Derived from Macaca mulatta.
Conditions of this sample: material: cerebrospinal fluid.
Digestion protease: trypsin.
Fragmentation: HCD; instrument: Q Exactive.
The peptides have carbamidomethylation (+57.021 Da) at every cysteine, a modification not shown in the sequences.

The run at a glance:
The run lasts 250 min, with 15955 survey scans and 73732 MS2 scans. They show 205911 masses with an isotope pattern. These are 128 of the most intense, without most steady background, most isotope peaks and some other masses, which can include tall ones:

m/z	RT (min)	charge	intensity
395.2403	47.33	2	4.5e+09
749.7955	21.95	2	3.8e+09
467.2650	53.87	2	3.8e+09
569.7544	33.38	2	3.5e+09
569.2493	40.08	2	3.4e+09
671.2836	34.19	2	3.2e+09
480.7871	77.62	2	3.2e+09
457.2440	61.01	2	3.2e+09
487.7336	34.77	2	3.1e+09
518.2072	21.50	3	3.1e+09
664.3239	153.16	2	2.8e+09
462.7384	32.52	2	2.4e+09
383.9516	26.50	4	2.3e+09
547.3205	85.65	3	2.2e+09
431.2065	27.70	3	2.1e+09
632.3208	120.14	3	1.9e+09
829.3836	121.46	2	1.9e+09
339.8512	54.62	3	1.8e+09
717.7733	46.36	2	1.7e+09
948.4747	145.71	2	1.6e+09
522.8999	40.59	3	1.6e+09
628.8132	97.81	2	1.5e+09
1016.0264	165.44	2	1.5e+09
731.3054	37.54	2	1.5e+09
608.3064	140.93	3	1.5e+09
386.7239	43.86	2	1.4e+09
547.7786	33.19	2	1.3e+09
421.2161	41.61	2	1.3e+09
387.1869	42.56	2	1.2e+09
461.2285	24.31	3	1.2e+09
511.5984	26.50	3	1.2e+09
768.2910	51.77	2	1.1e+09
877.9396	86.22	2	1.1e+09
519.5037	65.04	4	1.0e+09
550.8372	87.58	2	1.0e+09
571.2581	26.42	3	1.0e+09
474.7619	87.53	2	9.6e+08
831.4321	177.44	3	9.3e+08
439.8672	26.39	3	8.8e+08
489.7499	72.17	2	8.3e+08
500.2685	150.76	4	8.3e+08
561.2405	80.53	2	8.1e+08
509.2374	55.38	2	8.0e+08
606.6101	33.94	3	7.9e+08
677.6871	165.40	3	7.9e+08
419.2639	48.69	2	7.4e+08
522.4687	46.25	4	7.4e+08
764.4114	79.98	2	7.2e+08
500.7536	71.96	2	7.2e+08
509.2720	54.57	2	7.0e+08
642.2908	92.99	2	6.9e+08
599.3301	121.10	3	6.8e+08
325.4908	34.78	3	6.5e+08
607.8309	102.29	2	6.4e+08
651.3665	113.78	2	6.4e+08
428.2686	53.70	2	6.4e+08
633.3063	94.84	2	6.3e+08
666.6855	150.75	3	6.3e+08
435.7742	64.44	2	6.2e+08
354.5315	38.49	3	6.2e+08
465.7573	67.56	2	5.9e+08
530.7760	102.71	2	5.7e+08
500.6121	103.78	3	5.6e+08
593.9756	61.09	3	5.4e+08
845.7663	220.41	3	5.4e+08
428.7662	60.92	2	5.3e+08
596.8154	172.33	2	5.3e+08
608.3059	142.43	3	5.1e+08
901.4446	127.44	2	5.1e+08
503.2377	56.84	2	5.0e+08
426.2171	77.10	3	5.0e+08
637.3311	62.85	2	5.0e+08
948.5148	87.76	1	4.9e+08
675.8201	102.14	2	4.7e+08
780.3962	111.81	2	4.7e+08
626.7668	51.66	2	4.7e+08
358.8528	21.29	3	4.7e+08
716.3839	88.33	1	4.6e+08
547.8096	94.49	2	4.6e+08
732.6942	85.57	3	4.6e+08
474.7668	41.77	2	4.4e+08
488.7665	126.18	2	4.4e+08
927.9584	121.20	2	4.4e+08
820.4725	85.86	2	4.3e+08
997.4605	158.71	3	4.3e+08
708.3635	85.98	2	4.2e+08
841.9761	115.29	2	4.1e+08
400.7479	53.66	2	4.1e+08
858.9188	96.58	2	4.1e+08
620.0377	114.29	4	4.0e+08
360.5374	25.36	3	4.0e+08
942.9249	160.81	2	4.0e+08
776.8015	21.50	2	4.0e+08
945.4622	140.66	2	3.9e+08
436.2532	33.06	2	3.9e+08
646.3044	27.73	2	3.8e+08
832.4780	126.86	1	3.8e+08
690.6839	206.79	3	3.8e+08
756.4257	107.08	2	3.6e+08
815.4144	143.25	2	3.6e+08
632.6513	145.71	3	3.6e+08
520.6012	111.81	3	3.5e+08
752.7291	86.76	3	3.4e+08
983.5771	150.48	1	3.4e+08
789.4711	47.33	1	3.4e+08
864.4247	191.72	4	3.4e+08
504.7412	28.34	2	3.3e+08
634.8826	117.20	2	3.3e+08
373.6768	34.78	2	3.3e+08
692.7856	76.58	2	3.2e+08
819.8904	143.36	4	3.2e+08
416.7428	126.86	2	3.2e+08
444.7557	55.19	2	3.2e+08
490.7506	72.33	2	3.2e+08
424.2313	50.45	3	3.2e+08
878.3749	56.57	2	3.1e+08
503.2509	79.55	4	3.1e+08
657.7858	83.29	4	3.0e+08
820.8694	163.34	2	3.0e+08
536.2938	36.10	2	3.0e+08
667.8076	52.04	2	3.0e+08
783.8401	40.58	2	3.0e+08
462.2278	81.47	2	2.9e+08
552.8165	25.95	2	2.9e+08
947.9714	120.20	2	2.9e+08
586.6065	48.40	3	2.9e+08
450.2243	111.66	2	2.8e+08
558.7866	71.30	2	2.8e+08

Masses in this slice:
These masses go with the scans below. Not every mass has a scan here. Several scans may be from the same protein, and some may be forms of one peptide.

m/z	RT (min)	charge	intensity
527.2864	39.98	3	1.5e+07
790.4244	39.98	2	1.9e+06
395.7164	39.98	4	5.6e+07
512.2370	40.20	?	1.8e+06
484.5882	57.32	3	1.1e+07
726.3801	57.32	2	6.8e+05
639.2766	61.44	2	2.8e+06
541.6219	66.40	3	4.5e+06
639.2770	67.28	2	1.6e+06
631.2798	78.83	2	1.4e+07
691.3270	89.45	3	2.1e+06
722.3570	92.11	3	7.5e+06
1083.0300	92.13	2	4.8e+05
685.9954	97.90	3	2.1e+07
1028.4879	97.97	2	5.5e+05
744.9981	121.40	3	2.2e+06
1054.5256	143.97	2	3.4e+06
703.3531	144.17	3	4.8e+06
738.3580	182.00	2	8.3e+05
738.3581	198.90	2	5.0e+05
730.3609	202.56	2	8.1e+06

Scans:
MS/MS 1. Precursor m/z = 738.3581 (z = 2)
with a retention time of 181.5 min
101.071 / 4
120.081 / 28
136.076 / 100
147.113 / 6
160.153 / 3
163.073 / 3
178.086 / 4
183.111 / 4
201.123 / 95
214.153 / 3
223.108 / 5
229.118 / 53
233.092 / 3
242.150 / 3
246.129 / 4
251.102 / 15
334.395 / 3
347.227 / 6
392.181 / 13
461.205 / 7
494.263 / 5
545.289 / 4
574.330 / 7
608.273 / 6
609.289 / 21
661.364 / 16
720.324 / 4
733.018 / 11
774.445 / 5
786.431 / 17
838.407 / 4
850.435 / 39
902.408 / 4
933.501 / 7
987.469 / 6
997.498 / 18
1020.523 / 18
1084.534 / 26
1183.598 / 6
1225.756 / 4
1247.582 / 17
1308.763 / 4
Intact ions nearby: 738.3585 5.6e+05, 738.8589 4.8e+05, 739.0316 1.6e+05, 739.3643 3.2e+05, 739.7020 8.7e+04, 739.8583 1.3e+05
Ions assigned:
101.07	Q immonium
120.08	F immonium
136.08	Y immonium
147.11	y1
201.12	a2
214.15	int LQ-CO
223.11	int YS-CO
229.12	b2
233.09	int YS-H2O
242.15	int LQ
251.10	int YS
347.23	y3
392.18	b3
461.21	b4-H2O
494.26	y4
545.29	y5-CH4SO
608.27	b5-H2O
609.29	y5
720.32	y6-NH3
786.43	y7-CH4SO
850.44	y7
933.50	y8-CH4SO
997.50	y8
1084.53	y9
1183.60	y10-CH4SO
1247.58	y10
Call: DIYSFLQDM(ox)SLK
P(correct): 99%
Also possible: none
Source protein: Alpha-2-macroglobulin (A2M, I0FKF5)

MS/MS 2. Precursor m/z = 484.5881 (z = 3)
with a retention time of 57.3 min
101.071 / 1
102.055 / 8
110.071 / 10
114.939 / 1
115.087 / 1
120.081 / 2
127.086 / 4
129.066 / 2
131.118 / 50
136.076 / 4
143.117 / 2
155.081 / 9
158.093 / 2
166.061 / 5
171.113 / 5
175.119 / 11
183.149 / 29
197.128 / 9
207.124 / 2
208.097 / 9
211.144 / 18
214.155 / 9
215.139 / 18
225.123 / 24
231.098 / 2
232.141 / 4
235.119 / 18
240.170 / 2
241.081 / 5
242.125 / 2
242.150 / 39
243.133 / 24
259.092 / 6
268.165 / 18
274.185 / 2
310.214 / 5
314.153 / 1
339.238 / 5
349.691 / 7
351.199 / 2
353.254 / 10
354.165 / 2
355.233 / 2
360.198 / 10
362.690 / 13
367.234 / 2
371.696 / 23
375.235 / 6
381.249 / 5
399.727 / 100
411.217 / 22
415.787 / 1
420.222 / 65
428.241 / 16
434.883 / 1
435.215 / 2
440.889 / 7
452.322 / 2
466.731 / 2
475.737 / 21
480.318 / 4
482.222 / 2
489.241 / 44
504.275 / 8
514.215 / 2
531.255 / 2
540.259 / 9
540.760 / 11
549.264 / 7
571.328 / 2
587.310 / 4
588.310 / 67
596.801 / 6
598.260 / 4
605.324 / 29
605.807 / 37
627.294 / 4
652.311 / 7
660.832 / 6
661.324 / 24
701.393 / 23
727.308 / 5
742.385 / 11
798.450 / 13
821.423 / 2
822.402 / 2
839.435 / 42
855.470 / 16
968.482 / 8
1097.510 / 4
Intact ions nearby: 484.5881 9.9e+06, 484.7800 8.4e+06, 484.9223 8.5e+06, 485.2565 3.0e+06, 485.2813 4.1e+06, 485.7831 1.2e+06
Ions assigned:
101.07	Q immonium
102.06	E immonium
110.07	H immonium
158.09	y1-NH3
175.12	y1
207.12	int PH-CO
214.16	a2
215.14	int LE-CO
225.12	b2-NH3
231.10	int TE
235.12	int PH
241.08	int EE-H2O
242.15	b2
243.13	int LE
259.09	int EE
274.19	y2
355.23	b3
362.69	y6-H2O²⁺
371.70	y6²⁺
375.24	y3
411.22	y7-H2O²⁺
420.22	y7²⁺
475.74	y8-H2O²⁺
504.28	y4
540.26	y9-H2O²⁺
540.76	y9-H2O²⁺ 13C
549.26	y9²⁺
587.31	y5-H2O
596.80	y10-H2O²⁺
605.32	y5
605.81	y10²⁺
660.83	y11-H2O²⁺
661.32	y11-NH3²⁺
742.39	y6
821.42	y7-H2O
822.40	y7-NH3
839.44	y7
968.48	y8
Call: LQLEEPHTETVR
P(correct): 99%
Also possible: none
Source protein: Alpha-2-macroglobulin (A2M, I0FKF5)

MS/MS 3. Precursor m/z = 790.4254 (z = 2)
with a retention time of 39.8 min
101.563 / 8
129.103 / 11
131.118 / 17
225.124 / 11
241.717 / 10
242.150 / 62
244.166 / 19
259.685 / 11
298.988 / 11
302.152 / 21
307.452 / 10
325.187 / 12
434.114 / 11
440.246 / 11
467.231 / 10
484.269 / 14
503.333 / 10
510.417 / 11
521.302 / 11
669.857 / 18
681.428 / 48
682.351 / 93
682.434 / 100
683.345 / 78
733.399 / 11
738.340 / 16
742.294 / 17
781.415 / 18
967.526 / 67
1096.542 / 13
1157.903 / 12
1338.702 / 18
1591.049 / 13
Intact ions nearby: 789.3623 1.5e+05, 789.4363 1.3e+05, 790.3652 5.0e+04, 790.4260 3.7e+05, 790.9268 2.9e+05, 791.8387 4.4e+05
Relative to scan 2, this peptide measures about 128.09 Da heavier. The peaks in common include scan 2's b2. Moved by the same mass, divided by the ion's charge: scan 2's y3 to 503.33 (y4 here), y7 to 967.53 (y8 here), y10²⁺ to 669.86 (y11²⁺ here).
Ions assigned:
129.10	y1-H2O
225.12	b2-NH3
242.15	b2
484.27	b4
503.33	y4
669.86	y11²⁺
781.42	precursor-H2O²⁺
967.53	y8
1338.70	y11
Call: LQLEEPHTETVRK
P(correct): 90%
Also possible: none
Source protein: Alpha-2-macroglobulin (A2M, I0FKF5)

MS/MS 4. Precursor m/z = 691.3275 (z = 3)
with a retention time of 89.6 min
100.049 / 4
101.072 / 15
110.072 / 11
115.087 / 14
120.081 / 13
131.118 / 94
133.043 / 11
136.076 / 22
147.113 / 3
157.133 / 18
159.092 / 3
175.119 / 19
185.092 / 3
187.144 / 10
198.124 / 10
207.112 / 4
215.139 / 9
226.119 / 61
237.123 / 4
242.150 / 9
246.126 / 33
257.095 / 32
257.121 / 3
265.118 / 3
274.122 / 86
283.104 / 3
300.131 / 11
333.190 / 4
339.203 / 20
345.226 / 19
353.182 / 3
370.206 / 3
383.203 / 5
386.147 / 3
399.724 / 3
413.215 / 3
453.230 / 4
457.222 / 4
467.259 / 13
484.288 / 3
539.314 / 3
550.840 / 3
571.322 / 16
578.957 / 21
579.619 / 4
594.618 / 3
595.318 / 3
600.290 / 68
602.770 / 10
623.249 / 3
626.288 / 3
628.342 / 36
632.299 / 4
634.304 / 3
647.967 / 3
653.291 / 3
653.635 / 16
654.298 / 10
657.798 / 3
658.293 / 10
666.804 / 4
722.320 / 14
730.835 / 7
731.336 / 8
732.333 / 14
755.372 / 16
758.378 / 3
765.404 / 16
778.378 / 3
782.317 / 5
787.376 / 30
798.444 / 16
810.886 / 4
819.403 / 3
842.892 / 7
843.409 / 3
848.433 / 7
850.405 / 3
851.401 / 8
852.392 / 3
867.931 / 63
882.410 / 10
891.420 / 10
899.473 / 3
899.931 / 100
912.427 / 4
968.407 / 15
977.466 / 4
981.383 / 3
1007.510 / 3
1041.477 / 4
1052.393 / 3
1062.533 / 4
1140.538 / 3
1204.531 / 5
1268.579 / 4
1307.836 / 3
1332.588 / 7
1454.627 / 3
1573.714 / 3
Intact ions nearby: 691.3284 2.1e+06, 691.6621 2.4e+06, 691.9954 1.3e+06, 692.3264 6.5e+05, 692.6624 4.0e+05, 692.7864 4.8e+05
Ions assigned:
101.07	Q immonium
110.07	H immonium
133.04	C(cam) immonium
136.08	Y immonium
175.12	y1
246.13	a2
274.12	b2
339.20	int PQL
345.23	y3
370.21	int QLQ
383.20	y7²⁺
386.15	int CPQ
467.26	int PQLQ
571.32	y5
595.32	int PQLQQ
600.29	y15³⁺
602.77	y10²⁺
628.34	y6
653.64	y16³⁺
657.80	y11-H2O²⁺
658.29	y11-NH3²⁺
666.80	y11²⁺
722.32	y12-NH3²⁺
730.84	y12²⁺
731.34	y12²⁺ 13C
755.37	y13-CH4SO²⁺
758.38	int PQLQQY
765.40	y7
778.38	y13-H2O²⁺
787.38	y13²⁺
819.40	y14-CH4SO²⁺
842.89	y14-NH3²⁺
848.43	y8-CH4SO
851.40	y14²⁺
867.93	y15-CH4SO²⁺
891.42	y15-NH3²⁺
899.93	y15²⁺
912.43	y8
1041.48	y9
1140.54	y10-CH4SO
1204.53	y10
1332.59	y11
1573.71	y13
Call: ICPQLQQYEM(ox)HGPEGLR
P(correct): 99%
Also possible: none
Source protein: Alpha-2-macroglobulin (A2M, I0FKF5)

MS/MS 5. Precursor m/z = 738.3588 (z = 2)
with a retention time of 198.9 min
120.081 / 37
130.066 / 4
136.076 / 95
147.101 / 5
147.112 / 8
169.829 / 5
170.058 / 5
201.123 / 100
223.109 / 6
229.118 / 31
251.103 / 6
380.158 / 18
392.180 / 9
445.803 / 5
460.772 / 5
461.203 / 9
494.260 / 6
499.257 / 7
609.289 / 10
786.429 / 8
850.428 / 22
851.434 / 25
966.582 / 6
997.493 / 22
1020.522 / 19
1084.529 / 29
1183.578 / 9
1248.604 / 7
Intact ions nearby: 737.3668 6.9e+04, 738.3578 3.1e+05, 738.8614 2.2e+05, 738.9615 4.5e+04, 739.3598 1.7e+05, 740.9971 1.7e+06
The same precursor as scan 1, but 17 min later. The peaks in common include that scan's b2, b3, y1, y4, y5, y7, y8 and y9.
Ions assigned:
120.08	F immonium
136.08	Y immonium
147.11	y1
201.12	a2
223.11	int YS-CO
229.12	b2
251.10	int YS
392.18	b3
461.20	b4-H2O
494.26	y4
499.26	y8²⁺
609.29	y5
786.43	y7-CH4SO
850.43	y7
997.49	y8
1084.53	y9
Call: DIYSFLQDM(ox)SLK
P(correct): 99%
Also possible: none
Source protein: Alpha-2-macroglobulin (A2M, I0FKF5)

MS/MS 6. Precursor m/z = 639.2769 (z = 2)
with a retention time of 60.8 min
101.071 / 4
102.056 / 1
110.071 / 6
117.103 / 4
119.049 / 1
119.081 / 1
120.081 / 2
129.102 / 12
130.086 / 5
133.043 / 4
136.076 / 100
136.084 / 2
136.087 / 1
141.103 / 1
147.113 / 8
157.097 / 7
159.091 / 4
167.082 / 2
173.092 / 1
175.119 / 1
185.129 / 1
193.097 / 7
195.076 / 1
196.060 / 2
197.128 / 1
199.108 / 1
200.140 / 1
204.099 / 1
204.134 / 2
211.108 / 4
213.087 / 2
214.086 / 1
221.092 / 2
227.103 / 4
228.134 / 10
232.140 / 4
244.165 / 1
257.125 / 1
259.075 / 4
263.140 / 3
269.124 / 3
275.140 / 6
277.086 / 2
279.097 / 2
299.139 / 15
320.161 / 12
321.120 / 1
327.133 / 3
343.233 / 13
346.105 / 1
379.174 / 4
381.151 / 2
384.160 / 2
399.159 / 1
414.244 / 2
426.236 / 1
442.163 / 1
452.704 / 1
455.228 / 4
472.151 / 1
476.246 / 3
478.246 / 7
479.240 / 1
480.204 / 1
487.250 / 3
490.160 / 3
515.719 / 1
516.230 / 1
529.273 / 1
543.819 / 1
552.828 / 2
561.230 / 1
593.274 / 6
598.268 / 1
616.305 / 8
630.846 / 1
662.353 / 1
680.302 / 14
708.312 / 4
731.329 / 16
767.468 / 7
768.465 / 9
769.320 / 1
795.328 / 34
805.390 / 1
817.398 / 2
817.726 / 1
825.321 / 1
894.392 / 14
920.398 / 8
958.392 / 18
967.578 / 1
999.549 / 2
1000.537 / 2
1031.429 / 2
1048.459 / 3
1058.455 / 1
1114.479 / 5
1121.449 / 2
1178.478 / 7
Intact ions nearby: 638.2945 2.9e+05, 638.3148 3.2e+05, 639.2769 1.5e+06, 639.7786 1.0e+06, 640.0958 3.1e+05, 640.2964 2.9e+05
Ions assigned:
129.10	a2
136.08	Y immonium
157.10	b2
175.12	y1
193.10	int GY-CO
221.09	int GY
232.14	y2
279.10	int YD
299.14	int YY-CO
320.16	b3
327.13	int YY
379.17	y3
414.24	y4-CH4SO
442.16	int YYD
478.25	y4
529.27	y5-CH4SO
561.23	y9²⁺
593.27	y5
616.31	y6-CH4SO
680.30	y6
731.33	y7-CH4SO
795.33	y7
894.39	y8-CH4SO
958.39	y8
1114.48	y10-CH4SO
1121.45	y9
1178.48	y10
Call: VGYYDSDVM(ox)GR
P(correct): 99%
Also possible: none
Source protein: Alpha-2-macroglobulin (A2M, I0FKF5)

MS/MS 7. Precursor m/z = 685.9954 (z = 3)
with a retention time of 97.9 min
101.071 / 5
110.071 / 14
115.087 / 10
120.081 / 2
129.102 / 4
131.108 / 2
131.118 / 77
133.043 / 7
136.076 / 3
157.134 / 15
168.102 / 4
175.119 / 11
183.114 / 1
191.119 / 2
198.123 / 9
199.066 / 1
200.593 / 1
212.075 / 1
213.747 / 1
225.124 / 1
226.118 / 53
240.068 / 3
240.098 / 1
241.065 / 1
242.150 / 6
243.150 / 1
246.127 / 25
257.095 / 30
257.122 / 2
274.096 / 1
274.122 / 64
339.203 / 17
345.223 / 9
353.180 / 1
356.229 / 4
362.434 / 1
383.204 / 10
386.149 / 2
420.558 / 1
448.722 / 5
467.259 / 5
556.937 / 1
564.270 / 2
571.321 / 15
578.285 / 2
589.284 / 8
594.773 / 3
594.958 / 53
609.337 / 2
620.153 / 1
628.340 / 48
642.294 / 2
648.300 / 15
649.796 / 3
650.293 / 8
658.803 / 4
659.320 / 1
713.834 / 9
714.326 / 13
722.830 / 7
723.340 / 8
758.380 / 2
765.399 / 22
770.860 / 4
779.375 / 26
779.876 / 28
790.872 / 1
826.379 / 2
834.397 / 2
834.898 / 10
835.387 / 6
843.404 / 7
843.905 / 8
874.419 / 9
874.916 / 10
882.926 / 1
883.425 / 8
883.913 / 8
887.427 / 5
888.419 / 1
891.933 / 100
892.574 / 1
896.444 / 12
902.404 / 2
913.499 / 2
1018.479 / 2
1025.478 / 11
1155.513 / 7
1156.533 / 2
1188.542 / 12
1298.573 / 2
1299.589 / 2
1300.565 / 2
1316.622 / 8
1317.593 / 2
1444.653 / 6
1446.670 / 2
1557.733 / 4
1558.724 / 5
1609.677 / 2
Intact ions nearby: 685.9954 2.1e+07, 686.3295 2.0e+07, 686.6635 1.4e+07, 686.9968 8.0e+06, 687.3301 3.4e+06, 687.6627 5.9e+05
Compared with scan 4, this peptide measures about 16.00 Da lighter. Recurring here: that scan's b2, y1, y3, y5, y6, y7 and y7²⁺. Moved by the same mass, divided by the ion's charge: scan 4's y8 to 896.44, y9 to 1025.48, y10 to 1188.54, y10²⁺ to 594.77, y11²⁺ to 658.80.
Ions assigned:
101.07	Q immonium
110.07	H immonium
133.04	C(cam) immonium
136.08	Y immonium
175.12	y1
198.12	int PQ-CO
226.12	int PQ
242.15	int QL
246.13	a2
257.12	int QQ
274.12	b2
339.20	int PQL
345.22	y3
383.20	y7²⁺
386.15	int CPQ
448.72	y8²⁺
467.26	int PQLQ
571.32	y5
594.77	y10²⁺
594.96	y15³⁺
628.34	y6
648.30	y16³⁺
649.80	y11-H2O²⁺
650.29	y11-NH3²⁺
658.80	y11²⁺
713.83	y12-H2O²⁺
714.33	y12-NH3²⁺
722.83	y12²⁺
723.34	b6-NH3
758.38	int PQLQQY
765.40	y7
770.86	y13-NH3²⁺
779.38	y13²⁺
779.88	y13²⁺ 13C
834.40	y14-H2O²⁺
834.90	y14-NH3²⁺
843.40	y14²⁺
843.91	y14²⁺ 13C
882.93	y15-H2O²⁺
883.43	y15-NH3²⁺
891.93	y15²⁺
896.44	y8
1025.48	y9
1188.54	y10
1298.57	y11-H2O
1299.59	y11-NH3
1444.65	y12
1557.73	y13
1558.72	y13 13C
Call: ICPQLQQYEMHGPEGLR
P(correct): 99%
Also possible: none
Source protein: Alpha-2-macroglobulin (A2M, I0FKF5)

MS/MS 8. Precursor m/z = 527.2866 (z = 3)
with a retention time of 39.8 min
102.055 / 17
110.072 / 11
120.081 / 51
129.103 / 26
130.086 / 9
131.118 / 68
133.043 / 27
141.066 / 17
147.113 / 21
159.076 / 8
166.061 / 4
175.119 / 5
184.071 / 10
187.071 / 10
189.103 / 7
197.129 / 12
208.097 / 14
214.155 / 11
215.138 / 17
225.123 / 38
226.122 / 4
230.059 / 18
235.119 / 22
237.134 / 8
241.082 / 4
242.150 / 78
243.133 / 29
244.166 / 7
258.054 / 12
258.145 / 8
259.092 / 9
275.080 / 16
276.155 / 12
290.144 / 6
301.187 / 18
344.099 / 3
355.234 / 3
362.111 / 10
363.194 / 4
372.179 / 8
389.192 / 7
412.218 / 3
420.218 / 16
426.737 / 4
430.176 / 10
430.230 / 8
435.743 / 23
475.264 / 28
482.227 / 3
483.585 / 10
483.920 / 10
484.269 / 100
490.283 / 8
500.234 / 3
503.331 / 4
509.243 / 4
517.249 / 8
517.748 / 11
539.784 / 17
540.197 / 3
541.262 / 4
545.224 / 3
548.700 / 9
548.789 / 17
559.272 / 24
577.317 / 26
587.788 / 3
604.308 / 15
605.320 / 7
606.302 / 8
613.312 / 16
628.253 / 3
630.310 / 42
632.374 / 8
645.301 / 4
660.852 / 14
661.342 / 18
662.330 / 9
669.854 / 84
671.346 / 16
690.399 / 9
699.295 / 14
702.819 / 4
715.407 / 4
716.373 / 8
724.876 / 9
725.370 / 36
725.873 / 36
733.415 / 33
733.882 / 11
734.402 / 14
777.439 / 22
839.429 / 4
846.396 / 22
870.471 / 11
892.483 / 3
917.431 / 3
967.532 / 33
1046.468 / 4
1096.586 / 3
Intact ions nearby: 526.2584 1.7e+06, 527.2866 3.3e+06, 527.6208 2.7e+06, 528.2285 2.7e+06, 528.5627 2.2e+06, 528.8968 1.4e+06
The same neutral mass as scan 3, at another charge and at about the same time. Shared peaks include that scan's b2, y4, y8 and y11²⁺.
Ions assigned:
102.06	E immonium
110.07	H immonium
129.10	y1-H2O
130.09	y1-NH3
147.11	y1
214.16	a2
215.14	int LE-CO
225.12	b2-NH3
235.12	int PH
241.08	int EE-H2O
242.15	b2
243.13	int LE
259.09	int EE
355.23	b3
372.18	int LEE
426.74	y7-H2O²⁺
435.74	y7²⁺
475.26	y8-H2O²⁺
500.23	int QLEE
503.33	y4
539.78	y9-H2O²⁺
548.79	y9²⁺
604.31	y10-H2O²⁺
613.31	b5
630.31	b11-H2O²⁺
632.37	y5
660.85	y11-H2O²⁺
661.34	y11-NH3²⁺
669.85	y11²⁺
715.41	y6-H2O
724.88	y12-H2O²⁺
725.37	y12-NH3²⁺
725.87	y12-NH3²⁺ 13C
733.42	y6
733.88	y12²⁺
870.47	y7
967.53	y8
1096.59	y9
Call: LQLEEPHTETVRK
P(correct): 99%
Also possible: none
Source protein: Alpha-2-macroglobulin (A2M, I0FKF5)

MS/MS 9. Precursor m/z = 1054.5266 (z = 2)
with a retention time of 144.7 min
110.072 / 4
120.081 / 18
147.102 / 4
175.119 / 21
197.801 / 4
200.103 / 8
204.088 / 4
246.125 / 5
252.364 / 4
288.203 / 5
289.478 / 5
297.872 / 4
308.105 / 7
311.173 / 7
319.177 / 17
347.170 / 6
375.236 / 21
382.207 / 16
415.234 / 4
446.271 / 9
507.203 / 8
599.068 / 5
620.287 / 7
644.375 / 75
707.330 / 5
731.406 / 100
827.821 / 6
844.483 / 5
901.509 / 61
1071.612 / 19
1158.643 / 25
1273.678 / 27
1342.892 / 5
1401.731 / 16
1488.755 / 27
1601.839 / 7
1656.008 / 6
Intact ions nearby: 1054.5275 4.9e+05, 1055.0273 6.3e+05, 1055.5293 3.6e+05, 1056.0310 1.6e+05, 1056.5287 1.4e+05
Ions assigned:
120.08	F immonium
175.12	y1
200.10	b3
288.20	y2
308.11	int FC
319.18	a4
347.17	b4
375.24	y3
446.27	y4
507.20	b5
620.29	b6
644.38	y6
707.33	b7
731.41	y7
844.48	y8
901.51	y9
1071.61	y11
1158.64	y12
1273.68	y13
1401.73	y14
1488.76	y15
1601.84	y16
Call: AGAFCLSQDSGLGISPTASLR
P(correct): 99%
Also possible: none
Source protein: Alpha-2-macroglobulin (A2M, I0FKF5)

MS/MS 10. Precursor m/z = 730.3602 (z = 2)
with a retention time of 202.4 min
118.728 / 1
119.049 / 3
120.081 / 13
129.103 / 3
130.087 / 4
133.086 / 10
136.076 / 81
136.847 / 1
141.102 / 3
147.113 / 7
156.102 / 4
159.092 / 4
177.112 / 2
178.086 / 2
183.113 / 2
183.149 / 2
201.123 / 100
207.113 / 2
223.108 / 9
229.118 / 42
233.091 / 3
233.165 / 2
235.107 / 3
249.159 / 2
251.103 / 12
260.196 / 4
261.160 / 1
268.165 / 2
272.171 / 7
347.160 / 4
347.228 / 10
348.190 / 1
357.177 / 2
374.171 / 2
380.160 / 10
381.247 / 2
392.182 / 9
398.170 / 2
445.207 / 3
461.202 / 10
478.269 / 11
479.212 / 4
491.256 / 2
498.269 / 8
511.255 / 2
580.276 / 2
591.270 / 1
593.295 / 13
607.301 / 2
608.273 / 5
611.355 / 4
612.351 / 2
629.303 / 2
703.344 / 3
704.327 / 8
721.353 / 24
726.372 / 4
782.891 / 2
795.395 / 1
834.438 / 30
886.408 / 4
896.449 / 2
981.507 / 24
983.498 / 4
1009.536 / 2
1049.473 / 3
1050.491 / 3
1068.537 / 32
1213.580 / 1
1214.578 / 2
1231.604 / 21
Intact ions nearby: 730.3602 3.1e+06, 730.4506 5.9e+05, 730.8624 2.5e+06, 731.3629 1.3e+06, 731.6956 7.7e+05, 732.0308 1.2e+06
Against scan 1, this peptide measures about 16.00 Da lighter. Shared peaks include scan 1's b2, b3, y1 and y3. Shifted by that mass: scan 1's y4 to 478.27, y5 to 593.30, y7 to 834.44, y8 to 981.51, y9 to 1068.54.
Ions assigned:
120.08	F immonium
129.10	y1-H2O
130.09	y1-NH3
136.08	Y immonium
147.11	y1
201.12	a2
207.11	int SF-CO
223.11	int YS-CO
229.12	b2
233.09	int YS-H2O
233.17	int FL-CO
235.11	int SF
251.10	int YS
260.20	y2
261.16	int FL
347.23	y3
348.19	int SFL
357.18	int LQD
374.17	b3-H2O
380.16	int YSF-H2O
392.18	b3
398.17	int YSF
461.20	b4-H2O
478.27	y4
479.21	b4
491.26	y8²⁺
511.26	int IYSF
593.30	y5
607.30	y10-H2O²⁺
608.27	b5-H2O
703.34	y6-H2O
704.33	y6-NH3
721.35	y6
834.44	y7
981.51	y8
1068.54	y9
1213.58	y10-H2O
1214.58	y10-NH3
1231.60	y10
Call: DIYSFLQDMSLK
P(correct): 99%
Also possible: none
Source protein: Alpha-2-macroglobulin (A2M, I0FKF5)

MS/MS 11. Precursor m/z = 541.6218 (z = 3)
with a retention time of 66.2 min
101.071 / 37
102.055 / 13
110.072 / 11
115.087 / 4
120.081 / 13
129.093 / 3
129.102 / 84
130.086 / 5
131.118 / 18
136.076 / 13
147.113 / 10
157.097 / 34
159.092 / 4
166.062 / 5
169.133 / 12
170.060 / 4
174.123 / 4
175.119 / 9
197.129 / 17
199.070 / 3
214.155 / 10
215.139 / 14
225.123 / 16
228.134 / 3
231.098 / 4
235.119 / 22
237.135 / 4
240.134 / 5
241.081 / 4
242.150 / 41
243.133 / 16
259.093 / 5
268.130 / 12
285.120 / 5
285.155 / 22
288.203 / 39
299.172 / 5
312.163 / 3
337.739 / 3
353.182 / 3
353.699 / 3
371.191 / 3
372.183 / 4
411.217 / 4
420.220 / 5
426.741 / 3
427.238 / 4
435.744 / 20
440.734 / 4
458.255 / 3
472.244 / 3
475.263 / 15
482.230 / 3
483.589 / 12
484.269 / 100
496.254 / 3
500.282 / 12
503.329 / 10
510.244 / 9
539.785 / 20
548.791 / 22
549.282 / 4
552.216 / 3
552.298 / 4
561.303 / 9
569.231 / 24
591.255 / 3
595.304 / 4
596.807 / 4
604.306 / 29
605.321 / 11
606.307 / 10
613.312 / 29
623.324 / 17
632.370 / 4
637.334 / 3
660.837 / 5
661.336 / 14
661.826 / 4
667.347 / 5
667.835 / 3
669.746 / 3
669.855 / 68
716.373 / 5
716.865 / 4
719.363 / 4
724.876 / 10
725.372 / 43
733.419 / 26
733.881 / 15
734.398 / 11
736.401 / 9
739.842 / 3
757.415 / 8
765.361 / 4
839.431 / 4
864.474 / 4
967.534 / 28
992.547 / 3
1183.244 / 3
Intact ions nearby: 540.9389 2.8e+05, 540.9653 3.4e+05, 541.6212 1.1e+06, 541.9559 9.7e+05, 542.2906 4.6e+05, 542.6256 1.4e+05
Relative to scan 8, the neutral mass is about 43.01 Da heavier. Shared peaks include that scan's y4, y5, y6, y7²⁺, y8, y9²⁺, y11²⁺ and y12²⁺. Moved by the same mass: scan 8's b2 to 285.16.
Ions assigned:
101.07	Q immonium
102.06	E immonium
110.07	H immonium
129.10	a1
130.09	y1-NH3
147.11	y1
157.10	b1
214.16	int QL-CO
215.14	int LE-CO
225.12	int LE-H2O
231.10	int TE
235.12	int PH
241.08	int EE-H2O
242.15	int QL
243.13	int LE
259.09	int EE
268.13	b2-NH3
285.16	b2
353.18	int QLE-H2O
371.19	int QLE
426.74	y7-H2O²⁺
435.74	y7²⁺
475.26	y8-H2O²⁺
484.27	y8²⁺
503.33	y4
539.79	y9-H2O²⁺
548.79	y9²⁺
604.31	y10-H2O²⁺
613.31	y10²⁺
632.37	y5
661.34	y11-NH3²⁺
669.86	y11²⁺
724.88	y12-H2O²⁺
725.37	y12-NH3²⁺
733.42	y6
733.88	y12²⁺
967.53	y8
Call: (carb)-LQLEEPHTETVRK
P(correct): 85%
Also possible: anything else, probability 15%
Source protein: Alpha-2-macroglobulin (A2M, I0FKF5)

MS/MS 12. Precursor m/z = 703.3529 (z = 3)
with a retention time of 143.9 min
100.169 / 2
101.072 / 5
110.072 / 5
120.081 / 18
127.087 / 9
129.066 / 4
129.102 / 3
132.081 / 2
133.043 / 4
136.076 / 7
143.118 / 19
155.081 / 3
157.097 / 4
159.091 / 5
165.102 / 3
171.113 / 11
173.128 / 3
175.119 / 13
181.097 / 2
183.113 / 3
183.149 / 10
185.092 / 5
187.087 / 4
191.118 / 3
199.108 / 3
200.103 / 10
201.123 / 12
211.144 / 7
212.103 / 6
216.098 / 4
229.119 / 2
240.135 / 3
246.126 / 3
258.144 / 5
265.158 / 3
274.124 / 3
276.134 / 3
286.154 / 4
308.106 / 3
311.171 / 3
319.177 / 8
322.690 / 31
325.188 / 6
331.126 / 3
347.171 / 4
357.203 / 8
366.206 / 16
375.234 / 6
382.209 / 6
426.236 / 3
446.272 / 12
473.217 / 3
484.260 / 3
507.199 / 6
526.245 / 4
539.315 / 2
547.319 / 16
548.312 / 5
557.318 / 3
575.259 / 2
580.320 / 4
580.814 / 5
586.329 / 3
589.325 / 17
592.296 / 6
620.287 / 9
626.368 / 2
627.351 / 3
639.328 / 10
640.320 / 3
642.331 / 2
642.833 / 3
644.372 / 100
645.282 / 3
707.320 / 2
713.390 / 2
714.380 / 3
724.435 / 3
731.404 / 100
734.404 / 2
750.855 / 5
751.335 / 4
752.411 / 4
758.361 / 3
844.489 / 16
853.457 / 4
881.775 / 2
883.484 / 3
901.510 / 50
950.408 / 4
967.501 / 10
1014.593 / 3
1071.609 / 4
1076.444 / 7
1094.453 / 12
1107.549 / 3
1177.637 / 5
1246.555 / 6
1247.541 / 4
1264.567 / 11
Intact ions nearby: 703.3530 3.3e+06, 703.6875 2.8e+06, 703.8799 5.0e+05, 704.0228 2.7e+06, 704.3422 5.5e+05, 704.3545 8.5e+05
Same neutral mass as scan 9, in a different charge state. Shared peaks include that scan's y1, y3, y4, y6, y7, y8, y9 and y11.
Ions assigned:
101.07	a2
120.08	F immonium
129.07	b2
133.04	C(cam) immonium
143.12	int GL-CO
157.10	int SP-CO
171.11	int GL
173.13	int LS-CO
175.12	y1
181.10	int PT-H2O
183.11	int LS-H2O
185.09	int SP
199.11	int PT
200.10	b3
201.12	int LS
216.10	int SQ
240.14	int SGL-H2O
246.13	int CL-CO
258.14	int SGL
265.16	y5-H2O²⁺
274.12	int CL
276.13	int GAF
308.11	int FC
319.18	a4
322.69	y6²⁺
331.13	int SQD
347.17	b4
357.20	y7-H2O²⁺
366.21	y7²⁺
375.23	y3
446.27	y4
507.20	b5
547.32	y5
620.29	b6
626.37	y6-H2O
627.35	y6-NH3
644.37	y6
707.32	b7
713.39	y7-H2O
714.38	y7-NH3
731.40	y7
844.49	y8
901.51	y9
950.41	b9
1014.59	y10
1071.61	y11
1076.44	b11-H2O
1094.45	b11
1246.56	b13-H2O
1247.54	b13-NH3
1264.57	b13
Call: AGAFCLSQDSGLGISPTASLR
P(correct): 99%
Also possible: none
Source protein: Alpha-2-macroglobulin (A2M, I0FKF5)

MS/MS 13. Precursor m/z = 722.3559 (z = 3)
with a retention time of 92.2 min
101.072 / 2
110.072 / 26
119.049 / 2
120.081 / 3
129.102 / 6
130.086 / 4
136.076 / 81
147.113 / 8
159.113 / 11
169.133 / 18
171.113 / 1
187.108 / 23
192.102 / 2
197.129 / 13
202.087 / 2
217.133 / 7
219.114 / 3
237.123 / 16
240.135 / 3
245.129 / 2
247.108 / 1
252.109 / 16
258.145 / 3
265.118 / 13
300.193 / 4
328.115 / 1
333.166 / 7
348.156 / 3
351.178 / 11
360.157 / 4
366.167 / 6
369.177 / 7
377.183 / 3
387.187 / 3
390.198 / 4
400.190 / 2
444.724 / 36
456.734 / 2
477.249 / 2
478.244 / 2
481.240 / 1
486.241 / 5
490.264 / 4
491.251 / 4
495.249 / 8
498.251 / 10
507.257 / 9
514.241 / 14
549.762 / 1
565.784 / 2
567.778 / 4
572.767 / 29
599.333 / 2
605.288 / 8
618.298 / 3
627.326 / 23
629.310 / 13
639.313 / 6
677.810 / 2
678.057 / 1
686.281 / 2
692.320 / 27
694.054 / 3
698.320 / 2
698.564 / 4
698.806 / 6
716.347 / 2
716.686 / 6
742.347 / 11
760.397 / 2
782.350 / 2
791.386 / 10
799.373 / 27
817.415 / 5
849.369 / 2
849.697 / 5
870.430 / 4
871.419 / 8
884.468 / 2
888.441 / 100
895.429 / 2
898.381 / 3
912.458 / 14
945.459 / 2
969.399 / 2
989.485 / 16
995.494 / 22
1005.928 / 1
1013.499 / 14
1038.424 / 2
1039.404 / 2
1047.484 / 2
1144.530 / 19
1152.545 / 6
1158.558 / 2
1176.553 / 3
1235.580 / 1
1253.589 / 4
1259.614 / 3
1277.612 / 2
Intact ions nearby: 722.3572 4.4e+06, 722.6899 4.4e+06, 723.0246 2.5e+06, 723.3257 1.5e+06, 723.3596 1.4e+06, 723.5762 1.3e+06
Ions assigned:
110.07	H immonium
129.10	y1-H2O
130.09	y1-NH3
136.08	Y immonium
147.11	y1
159.11	int VS-CO
169.13	int PV-CO
171.11	int GI
187.11	int VS
197.13	int PV
237.12	y4-H2O²⁺
247.11	int TY-H2O
252.11	b2
258.15	y2-H2O
265.12	int TY
333.17	b3-H2O
348.16	int TYT-H2O
351.18	b3
366.17	int TYT
377.18	int NVY
387.19	y7-H2O²⁺
390.20	y3
400.19	b7²⁺
444.72	y8²⁺
456.73	b8²⁺
486.24	y9-H2O²⁺
490.26	int NVYI
491.25	y4
495.25	y9²⁺
498.25	b9-H2O²⁺
507.26	b9²⁺
514.24	b4
567.78	y10-H2O²⁺
599.33	a5
605.29	y5
618.30	y11-H2O²⁺
627.33	b5
639.31	b11²⁺
692.32	y6
716.35	precursor-H2O³⁺
716.69	precursor-NH3³⁺
742.35	b6
782.35	b7-NH3
791.39	y7
799.37	b7
817.42	y15-H2O²⁺
870.43	y8-H2O
871.42	y8-NH3
888.44	y8
895.43	b8-NH3
912.46	b8
945.46	b17²⁺
989.49	y9
995.49	b9-H2O
1013.50	b9
1152.55	y10
1158.56	b10-H2O
1235.58	y11-H2O
1253.59	y11
1259.61	b11-H2O
1277.61	b11
Call: HNVYIN(deam)GITYTPVSNTNEK
P(correct): 99%
Also possible: none
Source protein: Alpha-2-macroglobulin (A2M, I0FKF5)

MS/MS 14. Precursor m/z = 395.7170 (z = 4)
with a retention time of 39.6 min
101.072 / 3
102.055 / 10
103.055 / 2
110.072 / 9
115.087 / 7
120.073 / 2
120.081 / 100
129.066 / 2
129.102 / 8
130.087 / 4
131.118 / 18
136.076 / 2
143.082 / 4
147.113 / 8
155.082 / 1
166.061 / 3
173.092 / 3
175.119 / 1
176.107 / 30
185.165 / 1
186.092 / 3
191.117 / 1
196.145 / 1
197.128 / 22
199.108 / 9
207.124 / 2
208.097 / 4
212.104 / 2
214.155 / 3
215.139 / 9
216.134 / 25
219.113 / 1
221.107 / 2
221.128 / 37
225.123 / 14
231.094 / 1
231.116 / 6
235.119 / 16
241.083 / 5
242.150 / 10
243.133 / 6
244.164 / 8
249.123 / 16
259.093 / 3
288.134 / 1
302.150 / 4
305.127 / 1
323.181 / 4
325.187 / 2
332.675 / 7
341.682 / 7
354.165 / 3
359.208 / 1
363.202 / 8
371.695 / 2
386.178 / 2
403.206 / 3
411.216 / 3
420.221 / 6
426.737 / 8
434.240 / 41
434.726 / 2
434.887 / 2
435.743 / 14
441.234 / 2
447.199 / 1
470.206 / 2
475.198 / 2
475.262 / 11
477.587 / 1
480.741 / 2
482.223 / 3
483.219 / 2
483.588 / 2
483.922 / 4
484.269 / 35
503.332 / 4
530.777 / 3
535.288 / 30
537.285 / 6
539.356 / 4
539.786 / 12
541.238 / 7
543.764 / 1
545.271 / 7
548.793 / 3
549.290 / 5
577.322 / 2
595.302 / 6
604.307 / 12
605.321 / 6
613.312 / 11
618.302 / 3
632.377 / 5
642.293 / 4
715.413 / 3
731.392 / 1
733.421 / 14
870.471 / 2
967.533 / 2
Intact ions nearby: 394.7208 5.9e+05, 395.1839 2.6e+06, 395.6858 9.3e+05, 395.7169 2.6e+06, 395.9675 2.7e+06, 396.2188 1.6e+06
Same neutral mass as scan 8, in a different charge state and at about the same time. Shared peaks include that scan's y1, y4, y5, y6, y7, y7²⁺, y8 and y9²⁺.
Ions assigned:
101.07	Q immonium
102.06	E immonium
110.07	H immonium
129.10	y1-H2O
130.09	y1-NH3
147.11	y1
214.16	a2
225.12	b2-NH3
242.15	b2
323.18	y8³⁺
426.74	y7-H2O²⁺
435.74	y7²⁺
475.26	y8-H2O²⁺
484.27	b4
503.33	y4
539.79	y9-H2O²⁺
548.79	y9²⁺
595.30	b5-H2O
604.31	y10-H2O²⁺
613.31	b5
632.38	y5
715.41	y6-H2O
733.42	y6
870.47	y7
967.53	y8
Call: LQLEEPHTETVRK
P(correct): 99%
Also possible: none
Source protein: Alpha-2-macroglobulin (A2M, I0FKF5)

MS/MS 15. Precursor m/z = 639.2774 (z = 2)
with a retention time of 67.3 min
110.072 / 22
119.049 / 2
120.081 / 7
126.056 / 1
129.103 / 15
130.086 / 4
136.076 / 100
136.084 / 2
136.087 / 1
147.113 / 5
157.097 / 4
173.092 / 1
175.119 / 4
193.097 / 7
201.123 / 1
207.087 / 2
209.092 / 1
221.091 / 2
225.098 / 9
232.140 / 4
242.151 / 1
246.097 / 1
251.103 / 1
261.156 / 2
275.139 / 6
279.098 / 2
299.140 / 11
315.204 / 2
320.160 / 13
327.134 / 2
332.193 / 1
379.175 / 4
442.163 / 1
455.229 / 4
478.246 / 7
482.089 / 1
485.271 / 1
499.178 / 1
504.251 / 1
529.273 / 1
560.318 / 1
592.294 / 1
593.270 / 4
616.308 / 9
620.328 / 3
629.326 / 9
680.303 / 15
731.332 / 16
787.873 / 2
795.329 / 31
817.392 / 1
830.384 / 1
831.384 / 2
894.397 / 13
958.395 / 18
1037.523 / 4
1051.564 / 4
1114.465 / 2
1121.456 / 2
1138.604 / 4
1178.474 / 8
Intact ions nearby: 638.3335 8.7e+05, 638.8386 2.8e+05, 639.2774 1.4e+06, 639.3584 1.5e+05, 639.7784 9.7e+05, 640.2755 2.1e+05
Same precursor as scan 6, but 7 min later. Recurring here: scan 6's y3, y4, y5, y6, y7, y8, y9 and y10.
Ions assigned:
129.10	a2
136.08	Y immonium
157.10	b2
175.12	y1
193.10	int GY-CO
221.09	int GY
232.14	y2
251.10	int YD-CO
279.10	int YD
299.14	int YY-CO
320.16	b3
327.13	int YY
379.18	y3
442.16	int YYD
478.25	y4
499.18	int GYYD
529.27	y5-CH4SO
593.27	y5
616.31	y6-CH4SO
680.30	y6
731.33	y7-CH4SO
795.33	y7
894.40	y8-CH4SO
958.40	y8
1121.46	y9
1178.47	y10
Call: VGYYDSDVM(ox)GR
P(correct): 99%
Also possible: none
Source protein: Alpha-2-macroglobulin (A2M, I0FKF5)

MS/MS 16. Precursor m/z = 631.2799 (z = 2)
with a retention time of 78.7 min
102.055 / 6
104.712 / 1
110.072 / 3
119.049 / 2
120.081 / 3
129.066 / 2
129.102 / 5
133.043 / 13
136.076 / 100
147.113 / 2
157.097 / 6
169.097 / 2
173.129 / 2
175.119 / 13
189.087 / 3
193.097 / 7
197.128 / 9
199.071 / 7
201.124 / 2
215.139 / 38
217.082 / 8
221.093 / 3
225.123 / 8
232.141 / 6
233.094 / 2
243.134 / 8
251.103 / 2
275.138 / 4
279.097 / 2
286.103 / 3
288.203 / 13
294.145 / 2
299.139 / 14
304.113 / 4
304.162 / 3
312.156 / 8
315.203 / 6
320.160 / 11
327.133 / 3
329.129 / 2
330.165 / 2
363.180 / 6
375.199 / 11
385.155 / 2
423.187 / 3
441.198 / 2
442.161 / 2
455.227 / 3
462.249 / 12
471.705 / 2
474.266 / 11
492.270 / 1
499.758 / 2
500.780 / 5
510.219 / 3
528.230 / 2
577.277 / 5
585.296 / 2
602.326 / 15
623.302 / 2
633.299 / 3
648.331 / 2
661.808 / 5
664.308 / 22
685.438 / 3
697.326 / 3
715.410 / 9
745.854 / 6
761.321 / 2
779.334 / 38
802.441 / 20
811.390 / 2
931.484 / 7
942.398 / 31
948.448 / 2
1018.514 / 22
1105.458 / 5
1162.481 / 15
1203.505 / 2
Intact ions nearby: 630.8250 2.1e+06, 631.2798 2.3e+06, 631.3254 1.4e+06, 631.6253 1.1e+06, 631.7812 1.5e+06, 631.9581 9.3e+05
Compared with scan 6, the neutral mass is about 15.99 Da lighter. Shared peaks include that scan's b2, b3, y1 and y2. Shifted by that mass: scan 6's y3 to 363.18, y4 to 462.25, y5 to 577.28, y6 to 664.31, y7 to 779.33.
Ions assigned:
129.10	a2
136.08	Y immonium
157.10	b2
175.12	y1
193.10	int GY-CO
221.09	int GY
232.14	y2
251.10	int YD-CO
279.10	int YD
299.14	int YY-CO
320.16	b3
327.13	int YY
363.18	y3
442.16	int YYD
462.25	y4
471.71	y8²⁺
577.28	y5
664.31	y6
761.32	y7-H2O
779.33	y7
942.40	y8
1105.46	y9
1162.48	y10
Call: VGYYDSDVMGR
P(correct): 99%
Also possible: none
Source protein: Alpha-2-macroglobulin (A2M, I0FKF5)
Further peaks fit a co-eluting peptide: ELSESLQVAER, charge 2, m/z 630.83; its peaks: b2 243.13, y2 304.16, b3 330.17, y3 375.20, y4 474.27, y5 602.33, y6 715.41, y7 802.44, y8 931.48, y9 1018.51

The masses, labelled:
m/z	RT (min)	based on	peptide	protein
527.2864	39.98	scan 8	LQLEEPHTETVRK	A2M
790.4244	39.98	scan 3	LQLEEPHTETVRK	A2M
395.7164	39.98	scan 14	LQLEEPHTETVRK	A2M
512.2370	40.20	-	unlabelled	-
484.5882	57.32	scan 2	LQLEEPHTETVR	A2M
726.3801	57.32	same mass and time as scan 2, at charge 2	LQLEEPHTETVR	A2M
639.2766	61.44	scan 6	VGYYDSDVM(ox)GR	A2M
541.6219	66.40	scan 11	(carb)-LQLEEPHTETVRK	A2M
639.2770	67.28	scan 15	VGYYDSDVM(ox)GR	A2M
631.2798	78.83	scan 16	VGYYDSDVMGR	A2M
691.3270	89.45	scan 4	ICPQLQQYEM(ox)HGPEGLR	A2M
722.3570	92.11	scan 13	HNVYIN(deam)GITYTPVSNTNEK	A2M
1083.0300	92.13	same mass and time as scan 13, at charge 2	HNVYIN(deam)GITYTPVSNTNEK	A2M
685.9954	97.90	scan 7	ICPQLQQYEMHGPEGLR	A2M
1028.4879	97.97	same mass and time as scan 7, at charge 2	ICPQLQQYEMHGPEGLR	A2M
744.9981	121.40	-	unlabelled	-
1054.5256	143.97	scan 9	AGAFCLSQDSGLGISPTASLR	A2M
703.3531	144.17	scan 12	AGAFCLSQDSGLGISPTASLR	A2M
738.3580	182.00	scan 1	DIYSFLQDM(ox)SLK	A2M
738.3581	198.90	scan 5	DIYSFLQDM(ox)SLK	A2M
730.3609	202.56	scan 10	DIYSFLQDMSLK	A2M

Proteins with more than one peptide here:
- Scans 1, 2, 3, 4, 5, 6, 7, 8, 9, 10, 11, 12, 13, 14, 15 and 16: 7 peptides of Alpha-2-macroglobulin (A2M, I0FKF5). These scans cover residues 646-676, 688-715, 721-733 and 767-787 of its 1474 residues.